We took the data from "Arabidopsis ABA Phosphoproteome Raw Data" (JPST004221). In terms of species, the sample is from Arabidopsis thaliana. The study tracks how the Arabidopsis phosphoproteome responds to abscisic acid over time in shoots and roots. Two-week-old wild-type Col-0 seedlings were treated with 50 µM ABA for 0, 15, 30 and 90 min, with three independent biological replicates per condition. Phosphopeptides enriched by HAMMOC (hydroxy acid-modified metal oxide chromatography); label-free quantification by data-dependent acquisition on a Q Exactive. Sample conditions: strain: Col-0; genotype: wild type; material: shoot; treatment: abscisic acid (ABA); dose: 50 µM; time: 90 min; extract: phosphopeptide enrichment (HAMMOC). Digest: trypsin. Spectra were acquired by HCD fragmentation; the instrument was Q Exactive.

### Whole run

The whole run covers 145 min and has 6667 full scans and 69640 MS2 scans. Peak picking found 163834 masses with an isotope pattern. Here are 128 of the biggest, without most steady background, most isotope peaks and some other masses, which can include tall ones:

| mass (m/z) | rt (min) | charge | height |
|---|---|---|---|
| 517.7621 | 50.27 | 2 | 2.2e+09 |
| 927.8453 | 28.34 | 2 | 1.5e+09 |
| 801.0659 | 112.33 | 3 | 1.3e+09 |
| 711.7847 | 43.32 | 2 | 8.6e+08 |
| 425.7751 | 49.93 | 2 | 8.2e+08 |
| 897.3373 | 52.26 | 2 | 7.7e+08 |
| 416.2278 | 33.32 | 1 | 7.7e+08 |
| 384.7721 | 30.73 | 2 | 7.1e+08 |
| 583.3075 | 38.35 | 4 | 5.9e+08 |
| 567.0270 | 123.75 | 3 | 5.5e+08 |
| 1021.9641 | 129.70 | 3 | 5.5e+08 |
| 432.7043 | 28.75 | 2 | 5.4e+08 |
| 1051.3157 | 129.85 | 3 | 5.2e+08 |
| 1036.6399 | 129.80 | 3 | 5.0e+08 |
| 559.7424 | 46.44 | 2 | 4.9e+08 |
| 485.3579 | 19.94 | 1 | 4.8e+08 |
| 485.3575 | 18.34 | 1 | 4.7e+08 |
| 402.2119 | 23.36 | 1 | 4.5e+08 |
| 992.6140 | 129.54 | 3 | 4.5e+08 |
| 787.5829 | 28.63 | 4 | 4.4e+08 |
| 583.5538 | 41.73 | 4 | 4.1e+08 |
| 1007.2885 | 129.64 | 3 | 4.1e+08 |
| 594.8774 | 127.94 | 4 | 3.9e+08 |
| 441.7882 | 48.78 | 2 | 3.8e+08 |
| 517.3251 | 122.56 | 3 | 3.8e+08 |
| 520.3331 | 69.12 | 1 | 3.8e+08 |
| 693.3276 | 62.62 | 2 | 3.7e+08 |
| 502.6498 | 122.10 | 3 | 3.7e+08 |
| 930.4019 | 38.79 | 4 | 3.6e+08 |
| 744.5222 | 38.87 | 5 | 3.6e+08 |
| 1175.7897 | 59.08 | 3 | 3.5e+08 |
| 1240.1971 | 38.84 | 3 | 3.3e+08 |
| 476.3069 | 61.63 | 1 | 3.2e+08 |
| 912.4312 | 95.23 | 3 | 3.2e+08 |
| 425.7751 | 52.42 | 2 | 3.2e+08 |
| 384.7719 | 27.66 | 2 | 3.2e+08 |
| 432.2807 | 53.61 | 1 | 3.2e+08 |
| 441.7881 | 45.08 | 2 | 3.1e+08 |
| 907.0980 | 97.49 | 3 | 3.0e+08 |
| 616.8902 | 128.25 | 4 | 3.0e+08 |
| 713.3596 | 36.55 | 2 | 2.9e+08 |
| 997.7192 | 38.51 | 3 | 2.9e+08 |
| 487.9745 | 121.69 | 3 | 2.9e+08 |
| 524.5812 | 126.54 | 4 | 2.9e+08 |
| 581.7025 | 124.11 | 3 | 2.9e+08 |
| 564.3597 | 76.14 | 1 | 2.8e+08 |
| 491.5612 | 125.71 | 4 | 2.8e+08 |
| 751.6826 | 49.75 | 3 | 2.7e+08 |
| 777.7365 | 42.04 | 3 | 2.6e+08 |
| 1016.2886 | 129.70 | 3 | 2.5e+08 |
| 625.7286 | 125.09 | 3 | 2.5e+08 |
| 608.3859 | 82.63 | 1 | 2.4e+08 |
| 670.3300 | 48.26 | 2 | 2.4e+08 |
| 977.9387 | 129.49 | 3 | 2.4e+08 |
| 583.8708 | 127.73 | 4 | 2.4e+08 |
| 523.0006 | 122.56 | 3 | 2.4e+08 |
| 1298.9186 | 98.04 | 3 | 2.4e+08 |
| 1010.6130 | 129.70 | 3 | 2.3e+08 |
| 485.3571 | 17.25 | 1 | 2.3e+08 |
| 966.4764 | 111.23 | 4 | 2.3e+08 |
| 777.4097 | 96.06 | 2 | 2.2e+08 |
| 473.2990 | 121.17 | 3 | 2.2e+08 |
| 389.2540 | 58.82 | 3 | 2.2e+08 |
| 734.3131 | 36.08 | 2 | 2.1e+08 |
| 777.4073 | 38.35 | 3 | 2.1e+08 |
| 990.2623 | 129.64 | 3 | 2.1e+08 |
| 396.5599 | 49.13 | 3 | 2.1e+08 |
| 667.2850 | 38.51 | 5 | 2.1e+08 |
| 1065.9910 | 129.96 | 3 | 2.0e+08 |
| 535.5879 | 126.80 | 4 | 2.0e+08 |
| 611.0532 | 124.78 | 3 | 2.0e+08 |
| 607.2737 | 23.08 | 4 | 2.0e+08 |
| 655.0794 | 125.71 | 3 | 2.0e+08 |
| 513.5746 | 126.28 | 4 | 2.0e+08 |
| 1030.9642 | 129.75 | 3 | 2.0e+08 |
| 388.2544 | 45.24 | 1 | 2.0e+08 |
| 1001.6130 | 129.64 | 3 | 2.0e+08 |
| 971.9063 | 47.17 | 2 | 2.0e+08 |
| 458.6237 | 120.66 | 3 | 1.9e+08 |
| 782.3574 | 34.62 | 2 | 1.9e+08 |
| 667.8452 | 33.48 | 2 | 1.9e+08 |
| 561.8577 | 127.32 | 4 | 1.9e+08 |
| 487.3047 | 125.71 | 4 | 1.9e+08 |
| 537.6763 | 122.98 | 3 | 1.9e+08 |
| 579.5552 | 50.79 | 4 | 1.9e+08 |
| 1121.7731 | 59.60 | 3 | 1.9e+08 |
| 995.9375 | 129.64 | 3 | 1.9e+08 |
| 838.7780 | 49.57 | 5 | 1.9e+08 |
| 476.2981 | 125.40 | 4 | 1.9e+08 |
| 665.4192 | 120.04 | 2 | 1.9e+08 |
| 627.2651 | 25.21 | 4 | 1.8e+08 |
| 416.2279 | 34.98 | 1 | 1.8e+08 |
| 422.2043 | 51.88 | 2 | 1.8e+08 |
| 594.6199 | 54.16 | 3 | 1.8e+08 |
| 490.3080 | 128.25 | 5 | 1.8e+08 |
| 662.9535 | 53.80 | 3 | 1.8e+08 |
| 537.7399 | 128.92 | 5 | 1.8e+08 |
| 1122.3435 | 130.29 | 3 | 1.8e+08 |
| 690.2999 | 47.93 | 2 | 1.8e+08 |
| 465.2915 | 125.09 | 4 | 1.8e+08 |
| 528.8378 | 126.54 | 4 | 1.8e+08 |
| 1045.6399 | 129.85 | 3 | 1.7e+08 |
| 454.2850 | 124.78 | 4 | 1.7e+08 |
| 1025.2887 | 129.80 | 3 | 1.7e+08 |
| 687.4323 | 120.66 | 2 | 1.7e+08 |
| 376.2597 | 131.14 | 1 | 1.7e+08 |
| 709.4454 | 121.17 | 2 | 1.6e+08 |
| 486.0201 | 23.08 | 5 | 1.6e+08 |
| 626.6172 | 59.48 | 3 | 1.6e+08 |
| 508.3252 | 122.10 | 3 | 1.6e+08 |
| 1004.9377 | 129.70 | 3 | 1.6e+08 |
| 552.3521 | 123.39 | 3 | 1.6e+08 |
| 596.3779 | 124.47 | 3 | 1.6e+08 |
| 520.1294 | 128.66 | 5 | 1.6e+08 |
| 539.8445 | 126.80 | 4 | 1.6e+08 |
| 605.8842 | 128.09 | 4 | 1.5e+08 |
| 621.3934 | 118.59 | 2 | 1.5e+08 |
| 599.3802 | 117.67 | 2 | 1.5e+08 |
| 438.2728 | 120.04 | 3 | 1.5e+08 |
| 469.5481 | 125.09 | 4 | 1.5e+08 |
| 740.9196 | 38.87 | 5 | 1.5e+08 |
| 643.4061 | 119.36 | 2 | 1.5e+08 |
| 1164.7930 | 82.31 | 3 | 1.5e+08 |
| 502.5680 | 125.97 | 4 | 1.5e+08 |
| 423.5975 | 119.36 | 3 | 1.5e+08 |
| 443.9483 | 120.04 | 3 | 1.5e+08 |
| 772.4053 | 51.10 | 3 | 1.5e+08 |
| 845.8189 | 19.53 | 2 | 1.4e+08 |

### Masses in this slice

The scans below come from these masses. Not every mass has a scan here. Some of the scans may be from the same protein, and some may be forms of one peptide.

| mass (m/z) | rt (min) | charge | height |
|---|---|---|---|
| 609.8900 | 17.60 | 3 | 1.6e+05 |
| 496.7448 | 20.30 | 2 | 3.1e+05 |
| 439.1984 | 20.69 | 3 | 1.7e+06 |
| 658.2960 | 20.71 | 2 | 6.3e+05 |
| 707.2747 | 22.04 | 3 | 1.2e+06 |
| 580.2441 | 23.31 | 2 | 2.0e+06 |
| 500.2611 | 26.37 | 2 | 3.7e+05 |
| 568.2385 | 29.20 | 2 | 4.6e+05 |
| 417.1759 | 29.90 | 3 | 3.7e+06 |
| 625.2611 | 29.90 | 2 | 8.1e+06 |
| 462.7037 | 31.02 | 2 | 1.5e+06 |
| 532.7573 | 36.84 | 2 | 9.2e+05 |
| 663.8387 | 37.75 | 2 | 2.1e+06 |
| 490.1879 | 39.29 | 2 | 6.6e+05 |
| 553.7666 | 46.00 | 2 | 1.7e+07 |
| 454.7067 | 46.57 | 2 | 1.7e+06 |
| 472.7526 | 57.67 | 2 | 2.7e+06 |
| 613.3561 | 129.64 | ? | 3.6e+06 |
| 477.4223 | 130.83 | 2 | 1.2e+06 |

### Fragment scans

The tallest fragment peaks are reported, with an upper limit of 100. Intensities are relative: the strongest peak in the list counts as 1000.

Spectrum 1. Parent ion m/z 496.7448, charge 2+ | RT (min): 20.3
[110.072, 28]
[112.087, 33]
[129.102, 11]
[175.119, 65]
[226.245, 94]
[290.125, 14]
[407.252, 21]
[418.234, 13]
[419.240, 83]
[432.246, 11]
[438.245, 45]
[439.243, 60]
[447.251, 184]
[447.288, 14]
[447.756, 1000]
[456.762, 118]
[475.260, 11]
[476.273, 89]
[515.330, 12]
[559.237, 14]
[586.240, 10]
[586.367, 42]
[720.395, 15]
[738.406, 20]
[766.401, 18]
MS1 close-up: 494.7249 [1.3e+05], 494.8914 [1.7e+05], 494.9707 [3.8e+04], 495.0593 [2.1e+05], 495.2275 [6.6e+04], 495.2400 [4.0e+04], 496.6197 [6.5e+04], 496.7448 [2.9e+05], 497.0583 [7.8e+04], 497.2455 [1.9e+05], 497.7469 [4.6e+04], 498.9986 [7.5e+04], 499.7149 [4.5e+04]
Ion assignments: 175.12 y1, 419.24 y3, 586.24 y4, 407.25 b3, 738.41 y6-H3PO4, 476.27 b4-H3PO4, 720.40 b6-H3PO4, 447.76 precursor-H3PO4++, 110.07 immonium H, 112.09 immonium R-NH3
Peptide: RIHS[Phospho]PFR - very high

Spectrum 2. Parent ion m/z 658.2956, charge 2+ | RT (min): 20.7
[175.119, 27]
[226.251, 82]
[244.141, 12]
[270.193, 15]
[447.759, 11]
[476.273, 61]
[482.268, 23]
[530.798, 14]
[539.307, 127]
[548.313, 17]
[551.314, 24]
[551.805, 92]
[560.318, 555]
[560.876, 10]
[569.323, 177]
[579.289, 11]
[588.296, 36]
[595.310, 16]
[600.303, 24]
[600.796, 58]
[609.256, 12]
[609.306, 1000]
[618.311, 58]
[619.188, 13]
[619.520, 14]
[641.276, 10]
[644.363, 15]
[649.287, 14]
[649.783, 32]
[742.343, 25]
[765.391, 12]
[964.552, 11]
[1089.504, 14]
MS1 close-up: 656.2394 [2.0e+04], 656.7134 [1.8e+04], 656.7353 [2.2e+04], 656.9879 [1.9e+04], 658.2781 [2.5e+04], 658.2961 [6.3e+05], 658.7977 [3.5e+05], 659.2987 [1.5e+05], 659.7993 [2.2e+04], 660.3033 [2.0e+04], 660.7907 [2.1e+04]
Ion assignments: 175.12 y1, 742.34 y5, 270.19 b2, 244.14 y2-H3PO4, 644.36 y5-H3PO4, 476.27 b4-H3PO4, 609.31 precursor-H3PO4++, 649.29 precursor-H2O++, 649.78 precursor-NH3++
Peptide: RIHS[Phospho]PFRS[Phospho]R - very high

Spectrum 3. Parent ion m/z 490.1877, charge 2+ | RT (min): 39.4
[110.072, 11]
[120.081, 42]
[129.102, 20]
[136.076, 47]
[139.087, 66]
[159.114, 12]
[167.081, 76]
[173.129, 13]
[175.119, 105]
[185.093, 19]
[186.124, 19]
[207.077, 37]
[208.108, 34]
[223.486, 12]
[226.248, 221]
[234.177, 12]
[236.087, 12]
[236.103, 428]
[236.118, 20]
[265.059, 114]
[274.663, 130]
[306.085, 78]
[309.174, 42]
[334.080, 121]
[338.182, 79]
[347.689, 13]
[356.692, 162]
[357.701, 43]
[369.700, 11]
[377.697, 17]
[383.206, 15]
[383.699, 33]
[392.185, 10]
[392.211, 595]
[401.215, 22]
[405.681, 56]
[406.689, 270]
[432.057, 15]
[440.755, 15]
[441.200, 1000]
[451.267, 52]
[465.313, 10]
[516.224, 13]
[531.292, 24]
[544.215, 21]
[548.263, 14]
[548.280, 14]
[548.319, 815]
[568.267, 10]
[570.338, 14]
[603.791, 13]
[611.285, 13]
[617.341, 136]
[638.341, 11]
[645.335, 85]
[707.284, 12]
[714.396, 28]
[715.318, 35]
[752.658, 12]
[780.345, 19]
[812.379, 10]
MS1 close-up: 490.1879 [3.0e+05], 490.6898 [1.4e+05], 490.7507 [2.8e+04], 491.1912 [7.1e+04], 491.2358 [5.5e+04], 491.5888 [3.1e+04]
Ion assignments: 175.12 y1, 338.18 y2, 451.27 y3, 548.32 y4, 274.66 y4++, 715.32 y5, 406.69 y6++, 265.06 b2, 432.06 b3, 531.29 y4-NH3, 617.34 y5-H3PO4, 309.17 y5-H3PO4++, 714.40 y6-H3PO4, 357.70 y6-H3PO4++, 167.08 b2-H3PO4, 334.08 b3-H3PO4, 544.22 b5-H3PO4, 707.28 b6-H3PO4, 441.20 precursor-H3PO4++, 136.08 immonium Y
Peptide: S[Phospho]PS[Phospho]PLYR - very high

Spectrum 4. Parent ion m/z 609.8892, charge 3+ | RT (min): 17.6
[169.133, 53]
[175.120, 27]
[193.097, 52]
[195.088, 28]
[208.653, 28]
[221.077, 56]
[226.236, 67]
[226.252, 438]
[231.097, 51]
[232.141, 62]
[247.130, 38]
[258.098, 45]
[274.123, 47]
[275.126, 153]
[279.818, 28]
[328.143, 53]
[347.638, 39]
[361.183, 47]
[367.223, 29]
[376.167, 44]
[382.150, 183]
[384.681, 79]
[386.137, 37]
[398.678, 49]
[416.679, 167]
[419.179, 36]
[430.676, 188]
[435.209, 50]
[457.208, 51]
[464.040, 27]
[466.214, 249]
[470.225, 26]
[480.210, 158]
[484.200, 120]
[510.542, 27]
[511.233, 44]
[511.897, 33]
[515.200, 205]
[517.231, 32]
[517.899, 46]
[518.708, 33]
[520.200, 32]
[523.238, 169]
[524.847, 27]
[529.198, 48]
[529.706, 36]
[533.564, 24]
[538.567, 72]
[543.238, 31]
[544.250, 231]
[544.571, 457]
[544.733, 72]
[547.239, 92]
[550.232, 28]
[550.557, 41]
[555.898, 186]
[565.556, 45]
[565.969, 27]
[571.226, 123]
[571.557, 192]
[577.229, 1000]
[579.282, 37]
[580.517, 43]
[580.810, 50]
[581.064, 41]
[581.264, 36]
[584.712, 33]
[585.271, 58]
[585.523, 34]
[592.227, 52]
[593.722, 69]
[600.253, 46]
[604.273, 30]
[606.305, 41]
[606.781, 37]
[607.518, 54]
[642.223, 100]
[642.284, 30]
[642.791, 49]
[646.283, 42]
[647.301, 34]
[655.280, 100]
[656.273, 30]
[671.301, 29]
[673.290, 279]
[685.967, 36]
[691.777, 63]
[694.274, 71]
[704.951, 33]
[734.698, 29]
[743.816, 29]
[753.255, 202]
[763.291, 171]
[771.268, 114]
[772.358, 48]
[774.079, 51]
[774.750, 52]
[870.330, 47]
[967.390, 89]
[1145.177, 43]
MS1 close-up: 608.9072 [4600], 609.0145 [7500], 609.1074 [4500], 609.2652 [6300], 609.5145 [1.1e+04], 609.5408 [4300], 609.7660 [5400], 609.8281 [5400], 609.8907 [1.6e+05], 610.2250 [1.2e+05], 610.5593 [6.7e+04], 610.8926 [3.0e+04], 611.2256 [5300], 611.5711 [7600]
Ion assignments: 175.12 y1, 232.14 y2, 361.18 y3, 642.22 y5, 771.27 y6, 386.14 y6++, 870.33 y7, 967.39 y8, 484.20 y8++, 275.13 b2, 419.18 b4, 547.24 b5, 274.12 b5++, 694.27 b6, 347.64 b6++, 529.20 b9++, 593.72 b10++, 544.25 y5-H3PO4, 673.29 y6-H3PO4, 753.26 y6-H2O, 772.36 y7-H3PO4, 435.21 y8-H3PO4++, 518.71 y9-H3PO4++, 592.23 y10-H3PO4++, 763.29 b7-H3PO4, 382.15 b7-H3PO4++, 430.68 b8-H3PO4++, 480.21 b9-H3PO4++, 520.20 b9-H2O++, 544.73 b10-H3PO4++, 584.71 b10-H2O++, 247.13 a2, 577.23 precursor-H3PO4+++, 195.09 internal HG
Peptide: HHGSQM[Oxidation]S[Phospho]PVENS[Phospho]EGR - very high

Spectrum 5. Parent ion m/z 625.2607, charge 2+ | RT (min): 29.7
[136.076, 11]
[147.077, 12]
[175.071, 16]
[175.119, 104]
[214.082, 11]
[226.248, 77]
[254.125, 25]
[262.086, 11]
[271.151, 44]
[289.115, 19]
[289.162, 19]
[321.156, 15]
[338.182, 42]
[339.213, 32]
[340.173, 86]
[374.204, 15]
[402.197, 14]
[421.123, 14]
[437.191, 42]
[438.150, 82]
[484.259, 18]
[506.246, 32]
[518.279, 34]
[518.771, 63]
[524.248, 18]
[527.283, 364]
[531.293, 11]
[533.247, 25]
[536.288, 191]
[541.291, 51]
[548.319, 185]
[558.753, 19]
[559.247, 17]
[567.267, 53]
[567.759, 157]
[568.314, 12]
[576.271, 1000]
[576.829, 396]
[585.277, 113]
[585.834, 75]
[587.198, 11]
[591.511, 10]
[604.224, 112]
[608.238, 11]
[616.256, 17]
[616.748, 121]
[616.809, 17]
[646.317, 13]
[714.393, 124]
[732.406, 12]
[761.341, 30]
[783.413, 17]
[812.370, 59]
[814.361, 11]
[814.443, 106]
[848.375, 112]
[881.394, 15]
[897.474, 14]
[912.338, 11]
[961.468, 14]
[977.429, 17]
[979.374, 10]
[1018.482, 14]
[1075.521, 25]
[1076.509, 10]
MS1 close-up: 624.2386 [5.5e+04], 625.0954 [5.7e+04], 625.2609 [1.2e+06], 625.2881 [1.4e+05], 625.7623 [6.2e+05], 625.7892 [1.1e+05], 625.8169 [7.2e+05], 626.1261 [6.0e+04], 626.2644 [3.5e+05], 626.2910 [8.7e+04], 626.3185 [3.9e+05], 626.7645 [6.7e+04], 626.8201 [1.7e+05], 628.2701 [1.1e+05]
Compared with scan 3, this peptide measures about 270.15 Da heavier. Recurring here: scan 3's y1, y2 and y4.
Ion assignments: 175.12 y1, 338.18 y2, 548.32 y4, 812.37 y6, 979.37 y7, 271.15 b2, 438.15 b3, 912.34 b7, 321.16 y2-NH3, 531.29 y4-NH3, 714.39 y6-H3PO4, 881.39 y7-H3PO4, 254.13 b2-NH3, 340.17 b3-H3PO4, 421.12 b3-NH3, 604.22 b5-H3PO4, 814.36 b7-H3PO4, 977.43 b8-H3PO4, 576.27 precursor-H3PO4++, 616.26 precursor-H2O++, 616.75 precursor-NH3++, 136.08 immonium Y
Peptide: NRS[Phospho]PS[Phospho]PLYR - very high

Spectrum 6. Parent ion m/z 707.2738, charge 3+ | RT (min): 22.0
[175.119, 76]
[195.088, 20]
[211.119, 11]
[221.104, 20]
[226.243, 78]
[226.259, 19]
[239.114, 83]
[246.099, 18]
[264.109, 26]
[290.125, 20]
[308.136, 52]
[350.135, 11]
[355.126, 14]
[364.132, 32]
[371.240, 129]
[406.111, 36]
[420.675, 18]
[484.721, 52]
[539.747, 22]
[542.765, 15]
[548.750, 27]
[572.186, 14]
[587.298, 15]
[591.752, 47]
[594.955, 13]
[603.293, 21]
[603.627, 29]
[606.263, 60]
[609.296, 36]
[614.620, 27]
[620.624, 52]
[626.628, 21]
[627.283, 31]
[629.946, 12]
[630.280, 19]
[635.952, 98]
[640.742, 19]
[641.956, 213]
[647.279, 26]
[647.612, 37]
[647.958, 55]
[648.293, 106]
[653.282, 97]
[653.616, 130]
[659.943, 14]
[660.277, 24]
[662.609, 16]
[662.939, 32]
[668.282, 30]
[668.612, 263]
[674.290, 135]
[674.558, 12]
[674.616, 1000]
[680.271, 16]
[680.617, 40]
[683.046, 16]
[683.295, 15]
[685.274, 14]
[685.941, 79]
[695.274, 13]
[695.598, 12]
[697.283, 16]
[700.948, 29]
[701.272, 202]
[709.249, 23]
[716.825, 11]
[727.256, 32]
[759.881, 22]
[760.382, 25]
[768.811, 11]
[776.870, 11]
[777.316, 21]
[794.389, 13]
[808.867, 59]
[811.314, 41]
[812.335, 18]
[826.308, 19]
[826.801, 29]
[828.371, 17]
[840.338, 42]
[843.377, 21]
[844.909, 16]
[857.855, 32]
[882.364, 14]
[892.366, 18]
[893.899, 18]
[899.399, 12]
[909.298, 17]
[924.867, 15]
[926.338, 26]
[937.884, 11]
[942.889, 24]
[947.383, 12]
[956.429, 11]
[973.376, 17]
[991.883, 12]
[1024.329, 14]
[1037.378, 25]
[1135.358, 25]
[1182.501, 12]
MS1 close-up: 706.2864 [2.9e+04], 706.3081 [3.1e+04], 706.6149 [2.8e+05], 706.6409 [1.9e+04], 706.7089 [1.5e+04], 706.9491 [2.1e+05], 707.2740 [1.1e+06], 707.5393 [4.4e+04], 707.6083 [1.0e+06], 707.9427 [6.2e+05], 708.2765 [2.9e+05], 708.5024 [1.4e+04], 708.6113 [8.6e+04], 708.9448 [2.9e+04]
Ion assignments: 175.12 y1, 371.24 y3, 685.27 y5, 909.30 y7, 1024.33 y8, 640.74 y10++, 697.28 y11++, 857.86 y14++, 991.88 y16++, 239.11 b2, 406.11 b3, 727.26 b6, 364.13 b6++, 840.34 b7, 420.68 b7++, 484.72 b8++, 548.75 b9++, 606.26 b10++, 587.30 y5-H3PO4, 811.31 y7-H3PO4, 926.34 y8-H3PO4, 1135.36 y9-NH3, 1182.50 y10-H3PO4, 591.75 y10-H3PO4++, 648.29 y11-H3PO4++, 716.83 y12-H3PO4++, 808.87 y14-H3PO4++, 892.37 y15-H3PO4++, 942.89 y16-H3PO4++, 221.10 b2-H2O, 308.14 b3-H3PO4, 572.19 b5-H2O, 709.25 b6-H2O, 355.13 b6-H2O++, 539.75 b9-H2O++, 826.31 b14-H3PO4++, 211.12 a2, 674.62 precursor-H3PO4+++, 685.94 precursor-CH4SO+++, 701.27 precursor-H2O+++
Peptide: HTS[Phospho]PSHIKQDGS[Phospho]M[Oxidation]S[Phospho]PVR - very high

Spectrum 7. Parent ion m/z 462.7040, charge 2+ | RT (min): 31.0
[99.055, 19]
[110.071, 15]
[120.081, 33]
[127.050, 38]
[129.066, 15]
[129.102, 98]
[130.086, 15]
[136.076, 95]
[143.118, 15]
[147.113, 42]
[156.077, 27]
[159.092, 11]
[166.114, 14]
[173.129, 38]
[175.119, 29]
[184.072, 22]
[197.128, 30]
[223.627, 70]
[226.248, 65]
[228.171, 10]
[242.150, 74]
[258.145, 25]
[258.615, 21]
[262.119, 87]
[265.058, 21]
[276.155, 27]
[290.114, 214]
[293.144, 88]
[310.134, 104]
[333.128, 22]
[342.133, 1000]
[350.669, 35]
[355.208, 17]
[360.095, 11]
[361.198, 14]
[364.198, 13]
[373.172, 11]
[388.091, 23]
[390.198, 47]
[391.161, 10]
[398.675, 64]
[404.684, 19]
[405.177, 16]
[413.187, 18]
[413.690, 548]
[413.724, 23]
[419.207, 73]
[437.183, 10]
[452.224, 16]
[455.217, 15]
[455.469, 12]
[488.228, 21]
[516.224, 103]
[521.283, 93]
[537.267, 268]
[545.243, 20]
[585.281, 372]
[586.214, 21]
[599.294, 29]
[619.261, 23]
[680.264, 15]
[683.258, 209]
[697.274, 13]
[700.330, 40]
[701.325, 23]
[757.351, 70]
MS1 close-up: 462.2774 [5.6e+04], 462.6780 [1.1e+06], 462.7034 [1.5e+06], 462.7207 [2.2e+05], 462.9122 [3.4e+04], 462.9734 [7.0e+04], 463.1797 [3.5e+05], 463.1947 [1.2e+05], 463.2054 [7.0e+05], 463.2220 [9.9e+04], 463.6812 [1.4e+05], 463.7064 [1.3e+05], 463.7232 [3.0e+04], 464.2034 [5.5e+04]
Ion assignments: 175.12 y1, 419.21 y3, 683.26 y5, 342.13 y5++, 398.68 y6++, 129.07 b2, 242.15 b3, 355.21 y3-CH4SO, 488.23 y4-H3PO4, 585.28 y5-H3PO4, 619.26 y5-CH4SO, 293.14 y5-H3PO4++, 310.13 y5-CH4SO++, 333.13 y5-H2O++, 265.06 internal PS[Phospho]
Peptide: AGLPS[Phospho]PM[Oxidation]R - very high

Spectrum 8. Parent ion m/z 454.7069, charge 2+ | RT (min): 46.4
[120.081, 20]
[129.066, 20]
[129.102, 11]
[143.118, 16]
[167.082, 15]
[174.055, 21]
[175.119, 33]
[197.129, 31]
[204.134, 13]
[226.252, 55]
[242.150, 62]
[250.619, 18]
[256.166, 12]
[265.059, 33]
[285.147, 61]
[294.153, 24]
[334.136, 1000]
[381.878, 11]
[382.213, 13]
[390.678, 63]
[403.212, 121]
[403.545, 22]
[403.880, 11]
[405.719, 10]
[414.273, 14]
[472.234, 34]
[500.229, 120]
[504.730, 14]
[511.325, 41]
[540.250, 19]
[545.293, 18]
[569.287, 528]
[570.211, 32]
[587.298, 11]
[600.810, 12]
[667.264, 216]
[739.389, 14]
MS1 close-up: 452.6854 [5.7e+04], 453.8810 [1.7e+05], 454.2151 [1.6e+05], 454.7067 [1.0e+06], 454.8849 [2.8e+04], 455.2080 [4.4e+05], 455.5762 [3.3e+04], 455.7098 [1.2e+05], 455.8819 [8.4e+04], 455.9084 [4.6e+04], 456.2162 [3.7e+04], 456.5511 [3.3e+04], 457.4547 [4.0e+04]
Against scan 7, the neutral mass is about 15.99 Da lighter. Shared peaks include that scan's b2, b3 and y1. Shifted by that mass, divided by the ion's charge: that scan's y3 to 403.21, y5 to 667.26, y5++ to 334.14, y6++ to 390.68.
Ion assignments: 175.12 y1, 403.21 y3, 570.21 y4, 667.26 y5, 334.14 y5++, 390.68 y6++, 129.07 b2, 242.15 b3, 472.23 y4-H3PO4, 569.29 y5-H3PO4, 285.15 y5-H3PO4++, 739.39 y7-H3PO4, 405.72 precursor-H3PO4++, 265.06 internal PS[Phospho]
Peptide: AGLPS[Phospho]PMR - very high

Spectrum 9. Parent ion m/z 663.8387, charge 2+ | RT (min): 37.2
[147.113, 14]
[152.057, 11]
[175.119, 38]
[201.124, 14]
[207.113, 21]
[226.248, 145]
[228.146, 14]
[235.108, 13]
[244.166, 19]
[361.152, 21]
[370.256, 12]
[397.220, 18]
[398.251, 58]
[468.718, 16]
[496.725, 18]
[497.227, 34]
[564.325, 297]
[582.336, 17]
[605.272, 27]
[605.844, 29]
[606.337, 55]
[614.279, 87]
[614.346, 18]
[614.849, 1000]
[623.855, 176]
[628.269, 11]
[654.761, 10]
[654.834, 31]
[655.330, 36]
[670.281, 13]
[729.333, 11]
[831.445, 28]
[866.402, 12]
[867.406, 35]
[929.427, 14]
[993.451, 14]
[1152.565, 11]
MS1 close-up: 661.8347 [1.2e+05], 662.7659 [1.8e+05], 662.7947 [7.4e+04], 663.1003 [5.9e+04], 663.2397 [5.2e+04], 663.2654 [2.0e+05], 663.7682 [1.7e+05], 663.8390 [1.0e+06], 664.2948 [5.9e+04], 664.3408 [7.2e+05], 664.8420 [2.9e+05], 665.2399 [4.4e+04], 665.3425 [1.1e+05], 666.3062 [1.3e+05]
Ion assignments: 175.12 y1, 929.43 y8, 228.15 b2, 398.25 b4, 1152.57 b11, 831.45 y8-H3PO4, 564.33 b6-H3PO4, 468.72 b9-NH3++, 370.26 a4, 614.85 precursor-H3PO4++, 654.83 precursor-H2O++, 655.33 precursor-NH3++
Peptide: RAGLPS[Phospho]PPPAQR - high

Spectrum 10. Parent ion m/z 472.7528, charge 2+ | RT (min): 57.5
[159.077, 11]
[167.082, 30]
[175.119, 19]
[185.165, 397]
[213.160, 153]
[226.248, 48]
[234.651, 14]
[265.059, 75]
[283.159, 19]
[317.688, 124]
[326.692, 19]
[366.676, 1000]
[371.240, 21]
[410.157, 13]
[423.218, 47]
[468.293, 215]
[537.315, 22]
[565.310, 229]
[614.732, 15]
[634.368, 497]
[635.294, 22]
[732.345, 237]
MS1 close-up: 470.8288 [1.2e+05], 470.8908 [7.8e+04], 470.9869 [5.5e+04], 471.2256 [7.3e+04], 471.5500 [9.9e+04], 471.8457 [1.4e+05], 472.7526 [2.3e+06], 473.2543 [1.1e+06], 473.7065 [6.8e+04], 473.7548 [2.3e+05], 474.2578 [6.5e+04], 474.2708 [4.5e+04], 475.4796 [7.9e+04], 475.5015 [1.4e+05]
Ion assignments: 175.12 y1, 371.24 y3, 468.29 y4, 234.65 y4++, 635.29 y5, 732.35 y6, 366.68 y6++, 423.22 y7++, 213.16 b2, 537.32 y5-H3PO4, 634.37 y6-H3PO4, 317.69 y6-H3PO4++, 185.17 a2, 265.06 internal PS[Phospho]
Peptide: VLPS[Phospho]PPVR - very high

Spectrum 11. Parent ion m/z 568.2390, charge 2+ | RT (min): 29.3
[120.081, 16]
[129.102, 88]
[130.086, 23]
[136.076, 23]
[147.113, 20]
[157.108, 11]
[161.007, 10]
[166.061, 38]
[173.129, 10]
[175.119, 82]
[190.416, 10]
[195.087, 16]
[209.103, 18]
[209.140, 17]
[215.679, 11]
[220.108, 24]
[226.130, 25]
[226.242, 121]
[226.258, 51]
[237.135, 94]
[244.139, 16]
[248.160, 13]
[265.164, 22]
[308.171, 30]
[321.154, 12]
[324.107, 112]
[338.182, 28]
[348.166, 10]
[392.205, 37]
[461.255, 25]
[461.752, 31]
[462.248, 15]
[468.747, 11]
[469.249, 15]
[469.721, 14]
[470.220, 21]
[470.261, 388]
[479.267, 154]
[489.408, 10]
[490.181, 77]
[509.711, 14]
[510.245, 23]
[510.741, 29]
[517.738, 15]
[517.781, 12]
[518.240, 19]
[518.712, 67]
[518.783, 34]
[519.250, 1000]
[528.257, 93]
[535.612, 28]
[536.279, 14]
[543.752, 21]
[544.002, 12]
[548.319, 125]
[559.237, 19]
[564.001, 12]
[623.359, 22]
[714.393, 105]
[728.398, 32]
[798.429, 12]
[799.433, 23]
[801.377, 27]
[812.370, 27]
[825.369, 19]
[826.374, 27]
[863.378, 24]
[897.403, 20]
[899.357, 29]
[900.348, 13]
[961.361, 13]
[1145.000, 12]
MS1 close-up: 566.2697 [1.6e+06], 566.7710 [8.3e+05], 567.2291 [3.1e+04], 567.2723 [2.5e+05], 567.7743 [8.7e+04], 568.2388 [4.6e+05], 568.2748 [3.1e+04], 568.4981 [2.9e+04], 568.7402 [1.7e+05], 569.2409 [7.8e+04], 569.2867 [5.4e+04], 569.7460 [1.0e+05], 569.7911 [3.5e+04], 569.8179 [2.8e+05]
Compared with scan 5, this peptide measures about 114.04 Da lighter. Shared peaks include that scan's y1, y2, y4 and y6. Moved by the same mass: that scan's b3 to 324.11 (b2 here).
Ion assignments: 175.12 y1, 338.18 y2, 548.32 y4, 812.37 y6, 324.11 b2, 961.36 b7, 157.11 y1-H2O, 321.15 y2-NH3, 714.39 y6-H3PO4, 226.13 b2-H3PO4, 863.38 b7-H3PO4, 519.25 precursor-H3PO4++, 559.24 precursor-H2O++, 136.08 immonium Y
Peptide: RS[Phospho]PS[Phospho]PLYR - high

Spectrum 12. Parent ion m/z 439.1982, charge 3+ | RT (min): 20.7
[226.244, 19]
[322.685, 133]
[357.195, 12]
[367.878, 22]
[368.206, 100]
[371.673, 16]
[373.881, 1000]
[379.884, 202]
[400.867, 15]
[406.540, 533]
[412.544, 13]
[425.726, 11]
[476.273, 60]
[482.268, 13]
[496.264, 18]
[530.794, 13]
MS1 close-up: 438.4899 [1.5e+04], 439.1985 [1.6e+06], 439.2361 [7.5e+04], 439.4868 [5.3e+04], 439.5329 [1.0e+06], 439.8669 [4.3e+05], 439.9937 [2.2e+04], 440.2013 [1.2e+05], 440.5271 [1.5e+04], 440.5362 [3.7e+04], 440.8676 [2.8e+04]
Ion assignments: 371.67 y5++, 322.69 y5-H3PO4++, 476.27 b4-H3PO4, 406.54 precursor-H3PO4+++
Peptide: RIHS[Phospho]PFRS[Phospho]R - low

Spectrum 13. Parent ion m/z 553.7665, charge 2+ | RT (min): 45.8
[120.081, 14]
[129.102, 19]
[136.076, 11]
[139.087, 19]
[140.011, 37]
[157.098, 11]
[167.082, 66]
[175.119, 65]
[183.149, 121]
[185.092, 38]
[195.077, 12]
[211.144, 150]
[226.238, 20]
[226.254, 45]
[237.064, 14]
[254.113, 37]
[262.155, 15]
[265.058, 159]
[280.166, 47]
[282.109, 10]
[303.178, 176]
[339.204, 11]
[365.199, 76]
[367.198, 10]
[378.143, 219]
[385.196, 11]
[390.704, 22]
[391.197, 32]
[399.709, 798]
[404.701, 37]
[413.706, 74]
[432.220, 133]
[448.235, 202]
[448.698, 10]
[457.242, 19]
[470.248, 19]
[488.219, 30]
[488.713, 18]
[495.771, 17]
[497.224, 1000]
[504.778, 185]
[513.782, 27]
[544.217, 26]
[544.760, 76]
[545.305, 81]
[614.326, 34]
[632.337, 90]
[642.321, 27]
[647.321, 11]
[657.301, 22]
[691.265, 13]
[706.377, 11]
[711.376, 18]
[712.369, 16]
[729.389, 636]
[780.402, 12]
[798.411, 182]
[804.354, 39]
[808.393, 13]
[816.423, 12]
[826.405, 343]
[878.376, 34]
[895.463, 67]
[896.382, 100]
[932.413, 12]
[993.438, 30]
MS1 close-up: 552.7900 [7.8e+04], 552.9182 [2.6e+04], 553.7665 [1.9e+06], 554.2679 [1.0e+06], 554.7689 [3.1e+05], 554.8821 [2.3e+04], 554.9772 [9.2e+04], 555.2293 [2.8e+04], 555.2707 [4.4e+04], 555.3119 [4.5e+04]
Ion assignments: 175.12 y1, 303.18 y2, 432.22 y3, 545.31 y4, 632.34 y5, 729.39 y6, 365.20 y6++, 896.38 y7, 448.70 y7++, 993.44 y8, 497.22 y8++, 211.14 b2, 378.14 b3, 804.35 b7, 932.41 b8, 614.33 y5-H2O, 711.38 y6-H2O, 712.37 y6-NH3, 798.41 y7-H3PO4, 878.38 y7-H2O, 399.71 y7-H3PO4++, 895.46 y8-H3PO4, 448.24 y8-H3PO4++, 488.22 y8-H2O++, 488.71 y8-NH3++, 280.17 b3-H3PO4, 544.22 b5-H2O, 657.30 b6-H2O, 706.38 b7-H3PO4, 183.15 a2, 504.78 precursor-H3PO4++, 544.76 precursor-H2O++, 157.10 internal PS-CO, 167.08 internal PS-H2O, 185.09 internal PS, 237.06 internal PS[Phospho]-CO, 265.06 internal PS[Phospho], 691.27 internal PS[Phospho]PSIE
Peptide: LPS[Phospho]PSIEQR - very high

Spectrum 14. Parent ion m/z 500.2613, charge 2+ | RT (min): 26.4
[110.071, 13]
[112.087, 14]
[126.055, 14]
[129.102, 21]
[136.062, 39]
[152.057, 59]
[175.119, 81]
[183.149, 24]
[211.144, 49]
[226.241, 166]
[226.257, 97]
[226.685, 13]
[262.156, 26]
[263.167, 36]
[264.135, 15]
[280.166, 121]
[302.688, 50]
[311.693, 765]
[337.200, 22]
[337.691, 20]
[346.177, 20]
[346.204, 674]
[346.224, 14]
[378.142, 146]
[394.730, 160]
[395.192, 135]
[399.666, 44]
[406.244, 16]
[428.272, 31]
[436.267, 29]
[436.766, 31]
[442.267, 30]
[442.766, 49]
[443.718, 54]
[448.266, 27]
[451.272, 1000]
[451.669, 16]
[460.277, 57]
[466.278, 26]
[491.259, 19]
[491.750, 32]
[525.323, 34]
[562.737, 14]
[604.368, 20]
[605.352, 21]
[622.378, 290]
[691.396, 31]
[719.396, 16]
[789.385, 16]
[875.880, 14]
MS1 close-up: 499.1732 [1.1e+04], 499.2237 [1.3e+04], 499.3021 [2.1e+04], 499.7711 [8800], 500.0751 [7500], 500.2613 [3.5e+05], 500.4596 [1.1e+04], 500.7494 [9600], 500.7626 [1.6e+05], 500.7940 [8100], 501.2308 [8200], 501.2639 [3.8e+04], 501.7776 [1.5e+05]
Ion assignments: 175.12 y1, 428.27 y3, 525.32 y4, 263.17 y4++, 622.38 y5, 311.69 y5++, 395.19 y6++, 443.72 y7++, 211.14 b2, 378.14 b3, 605.35 y5-NH3, 691.40 y6-H3PO4, 346.20 y6-H3PO4++, 394.73 y7-H3PO4++, 280.17 b3-H3PO4, 183.15 a2, 451.27 precursor-H3PO4++, 491.26 precursor-H2O++, 491.75 precursor-NH3++, 448.27 internal PPPR, 112.09 immonium R-NH3
Peptide: LPS[Phospho]PPPRR - very high

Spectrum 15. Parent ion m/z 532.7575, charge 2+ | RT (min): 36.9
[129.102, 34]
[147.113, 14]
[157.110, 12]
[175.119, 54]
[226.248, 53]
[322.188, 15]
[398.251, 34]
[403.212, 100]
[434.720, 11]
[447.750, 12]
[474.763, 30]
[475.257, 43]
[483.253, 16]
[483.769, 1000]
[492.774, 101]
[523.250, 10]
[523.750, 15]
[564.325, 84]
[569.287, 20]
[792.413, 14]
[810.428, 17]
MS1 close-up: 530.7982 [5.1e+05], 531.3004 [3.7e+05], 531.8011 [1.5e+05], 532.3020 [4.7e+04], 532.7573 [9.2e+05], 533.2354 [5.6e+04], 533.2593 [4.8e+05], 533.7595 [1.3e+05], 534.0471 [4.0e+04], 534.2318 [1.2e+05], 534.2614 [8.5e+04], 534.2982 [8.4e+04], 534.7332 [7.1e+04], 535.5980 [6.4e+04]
Against scan 8, this peptide measures about 156.10 Da heavier. The peaks in common include scan 8's y1 and y3. Moved by the same mass: that scan's b3 to 398.25 (b4 here).
Ion assignments: 175.12 y1, 403.21 y3, 398.25 b4, 157.11 y1-H2O, 569.29 y5-H3PO4, 810.43 y8-H3PO4, 564.33 b6-H3PO4, 792.41 b8-H3PO4, 483.77 precursor-H3PO4++, 523.75 precursor-H2O++
Peptide: RAGLPS[Phospho]PMR - very high

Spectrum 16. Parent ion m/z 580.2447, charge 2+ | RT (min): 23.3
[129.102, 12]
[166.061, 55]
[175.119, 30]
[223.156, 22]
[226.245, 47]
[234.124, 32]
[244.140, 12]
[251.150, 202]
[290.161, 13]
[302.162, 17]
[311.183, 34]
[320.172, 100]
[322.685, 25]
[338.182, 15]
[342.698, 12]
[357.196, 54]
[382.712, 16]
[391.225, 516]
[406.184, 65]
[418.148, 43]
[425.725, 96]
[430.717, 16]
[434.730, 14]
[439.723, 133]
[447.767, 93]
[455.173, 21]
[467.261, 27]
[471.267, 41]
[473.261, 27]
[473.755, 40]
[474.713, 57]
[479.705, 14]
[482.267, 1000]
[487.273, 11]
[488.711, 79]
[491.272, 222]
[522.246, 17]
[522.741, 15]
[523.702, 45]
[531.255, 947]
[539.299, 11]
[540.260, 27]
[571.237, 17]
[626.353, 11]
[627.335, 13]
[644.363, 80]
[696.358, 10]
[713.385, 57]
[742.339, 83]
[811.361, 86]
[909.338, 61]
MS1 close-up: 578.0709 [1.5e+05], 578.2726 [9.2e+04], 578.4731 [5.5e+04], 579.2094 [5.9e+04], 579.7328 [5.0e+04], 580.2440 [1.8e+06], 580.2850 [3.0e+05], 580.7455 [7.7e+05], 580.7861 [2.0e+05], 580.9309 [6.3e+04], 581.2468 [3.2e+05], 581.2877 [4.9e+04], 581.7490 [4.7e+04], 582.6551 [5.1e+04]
Ion assignments: 175.12 y1, 742.34 y5, 909.34 y6, 455.17 y6++, 523.70 y7++, 251.15 b2, 418.15 b3, 244.14 y2-H3PO4, 644.36 y5-H3PO4, 322.69 y5-H3PO4++, 811.36 y6-H3PO4, 406.18 y6-H3PO4++, 474.71 y7-H3PO4++, 320.17 b3-H3PO4, 223.16 a2, 531.26 precursor-H3PO4++, 571.24 precursor-H2O++
Peptide: IHS[Phospho]PFRS[Phospho]R - very high

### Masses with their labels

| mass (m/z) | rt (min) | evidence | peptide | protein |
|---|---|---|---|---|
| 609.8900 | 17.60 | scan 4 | HHGSQM[Oxidation]S[Phospho]PVENS[Phospho]EGR | srm102 |
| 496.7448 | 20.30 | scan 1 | RIHS[Phospho]PFR | srm102 |
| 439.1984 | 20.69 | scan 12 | RIHS[Phospho]PFRS[Phospho]R (uncertain) | srm102, if the peptide is right |
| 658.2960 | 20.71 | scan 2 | RIHS[Phospho]PFRS[Phospho]R | srm102 |
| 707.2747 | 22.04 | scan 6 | HTS[Phospho]PSHIKQDGS[Phospho]M[Oxidation]S[Phospho]PVR | srm102 |
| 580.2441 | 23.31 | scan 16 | IHS[Phospho]PFRS[Phospho]R | srm102 |
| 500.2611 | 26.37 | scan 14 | LPS[Phospho]PPPRR | srm102 |
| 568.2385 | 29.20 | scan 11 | RS[Phospho]PS[Phospho]PLYR | srm102 |
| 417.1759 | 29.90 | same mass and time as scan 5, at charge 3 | NRS[Phospho]PS[Phospho]PLYR | srm102 |
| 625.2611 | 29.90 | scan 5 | NRS[Phospho]PS[Phospho]PLYR | srm102 |
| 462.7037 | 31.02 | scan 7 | AGLPS[Phospho]PM[Oxidation]R | srm102 |
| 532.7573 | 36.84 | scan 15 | RAGLPS[Phospho]PMR | srm102 |
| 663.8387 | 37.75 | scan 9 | RAGLPS[Phospho]PPPAQR | srm102 |
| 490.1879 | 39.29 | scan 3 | S[Phospho]PS[Phospho]PLYR | srm102 |
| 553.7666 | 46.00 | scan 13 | LPS[Phospho]PSIEQR | srm102 |
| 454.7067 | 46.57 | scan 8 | AGLPS[Phospho]PMR | srm102 |
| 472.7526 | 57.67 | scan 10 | VLPS[Phospho]PPVR | srm102 |
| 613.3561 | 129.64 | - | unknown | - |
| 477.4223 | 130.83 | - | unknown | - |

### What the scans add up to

- Scans 1, 2, 3, 4, 5, 6, 7, 8, 9, 10, 11, 13, 14, 15 and 16: 14 peptides of SRM102 (srm102, Q9FYB2). These scans cover residues 292-300, 406-413, 415-423, 458-466, 476-494, 502-510, 536-543, 563-579 and 722-736 of its 894 residues. Scan 12 may belong here too.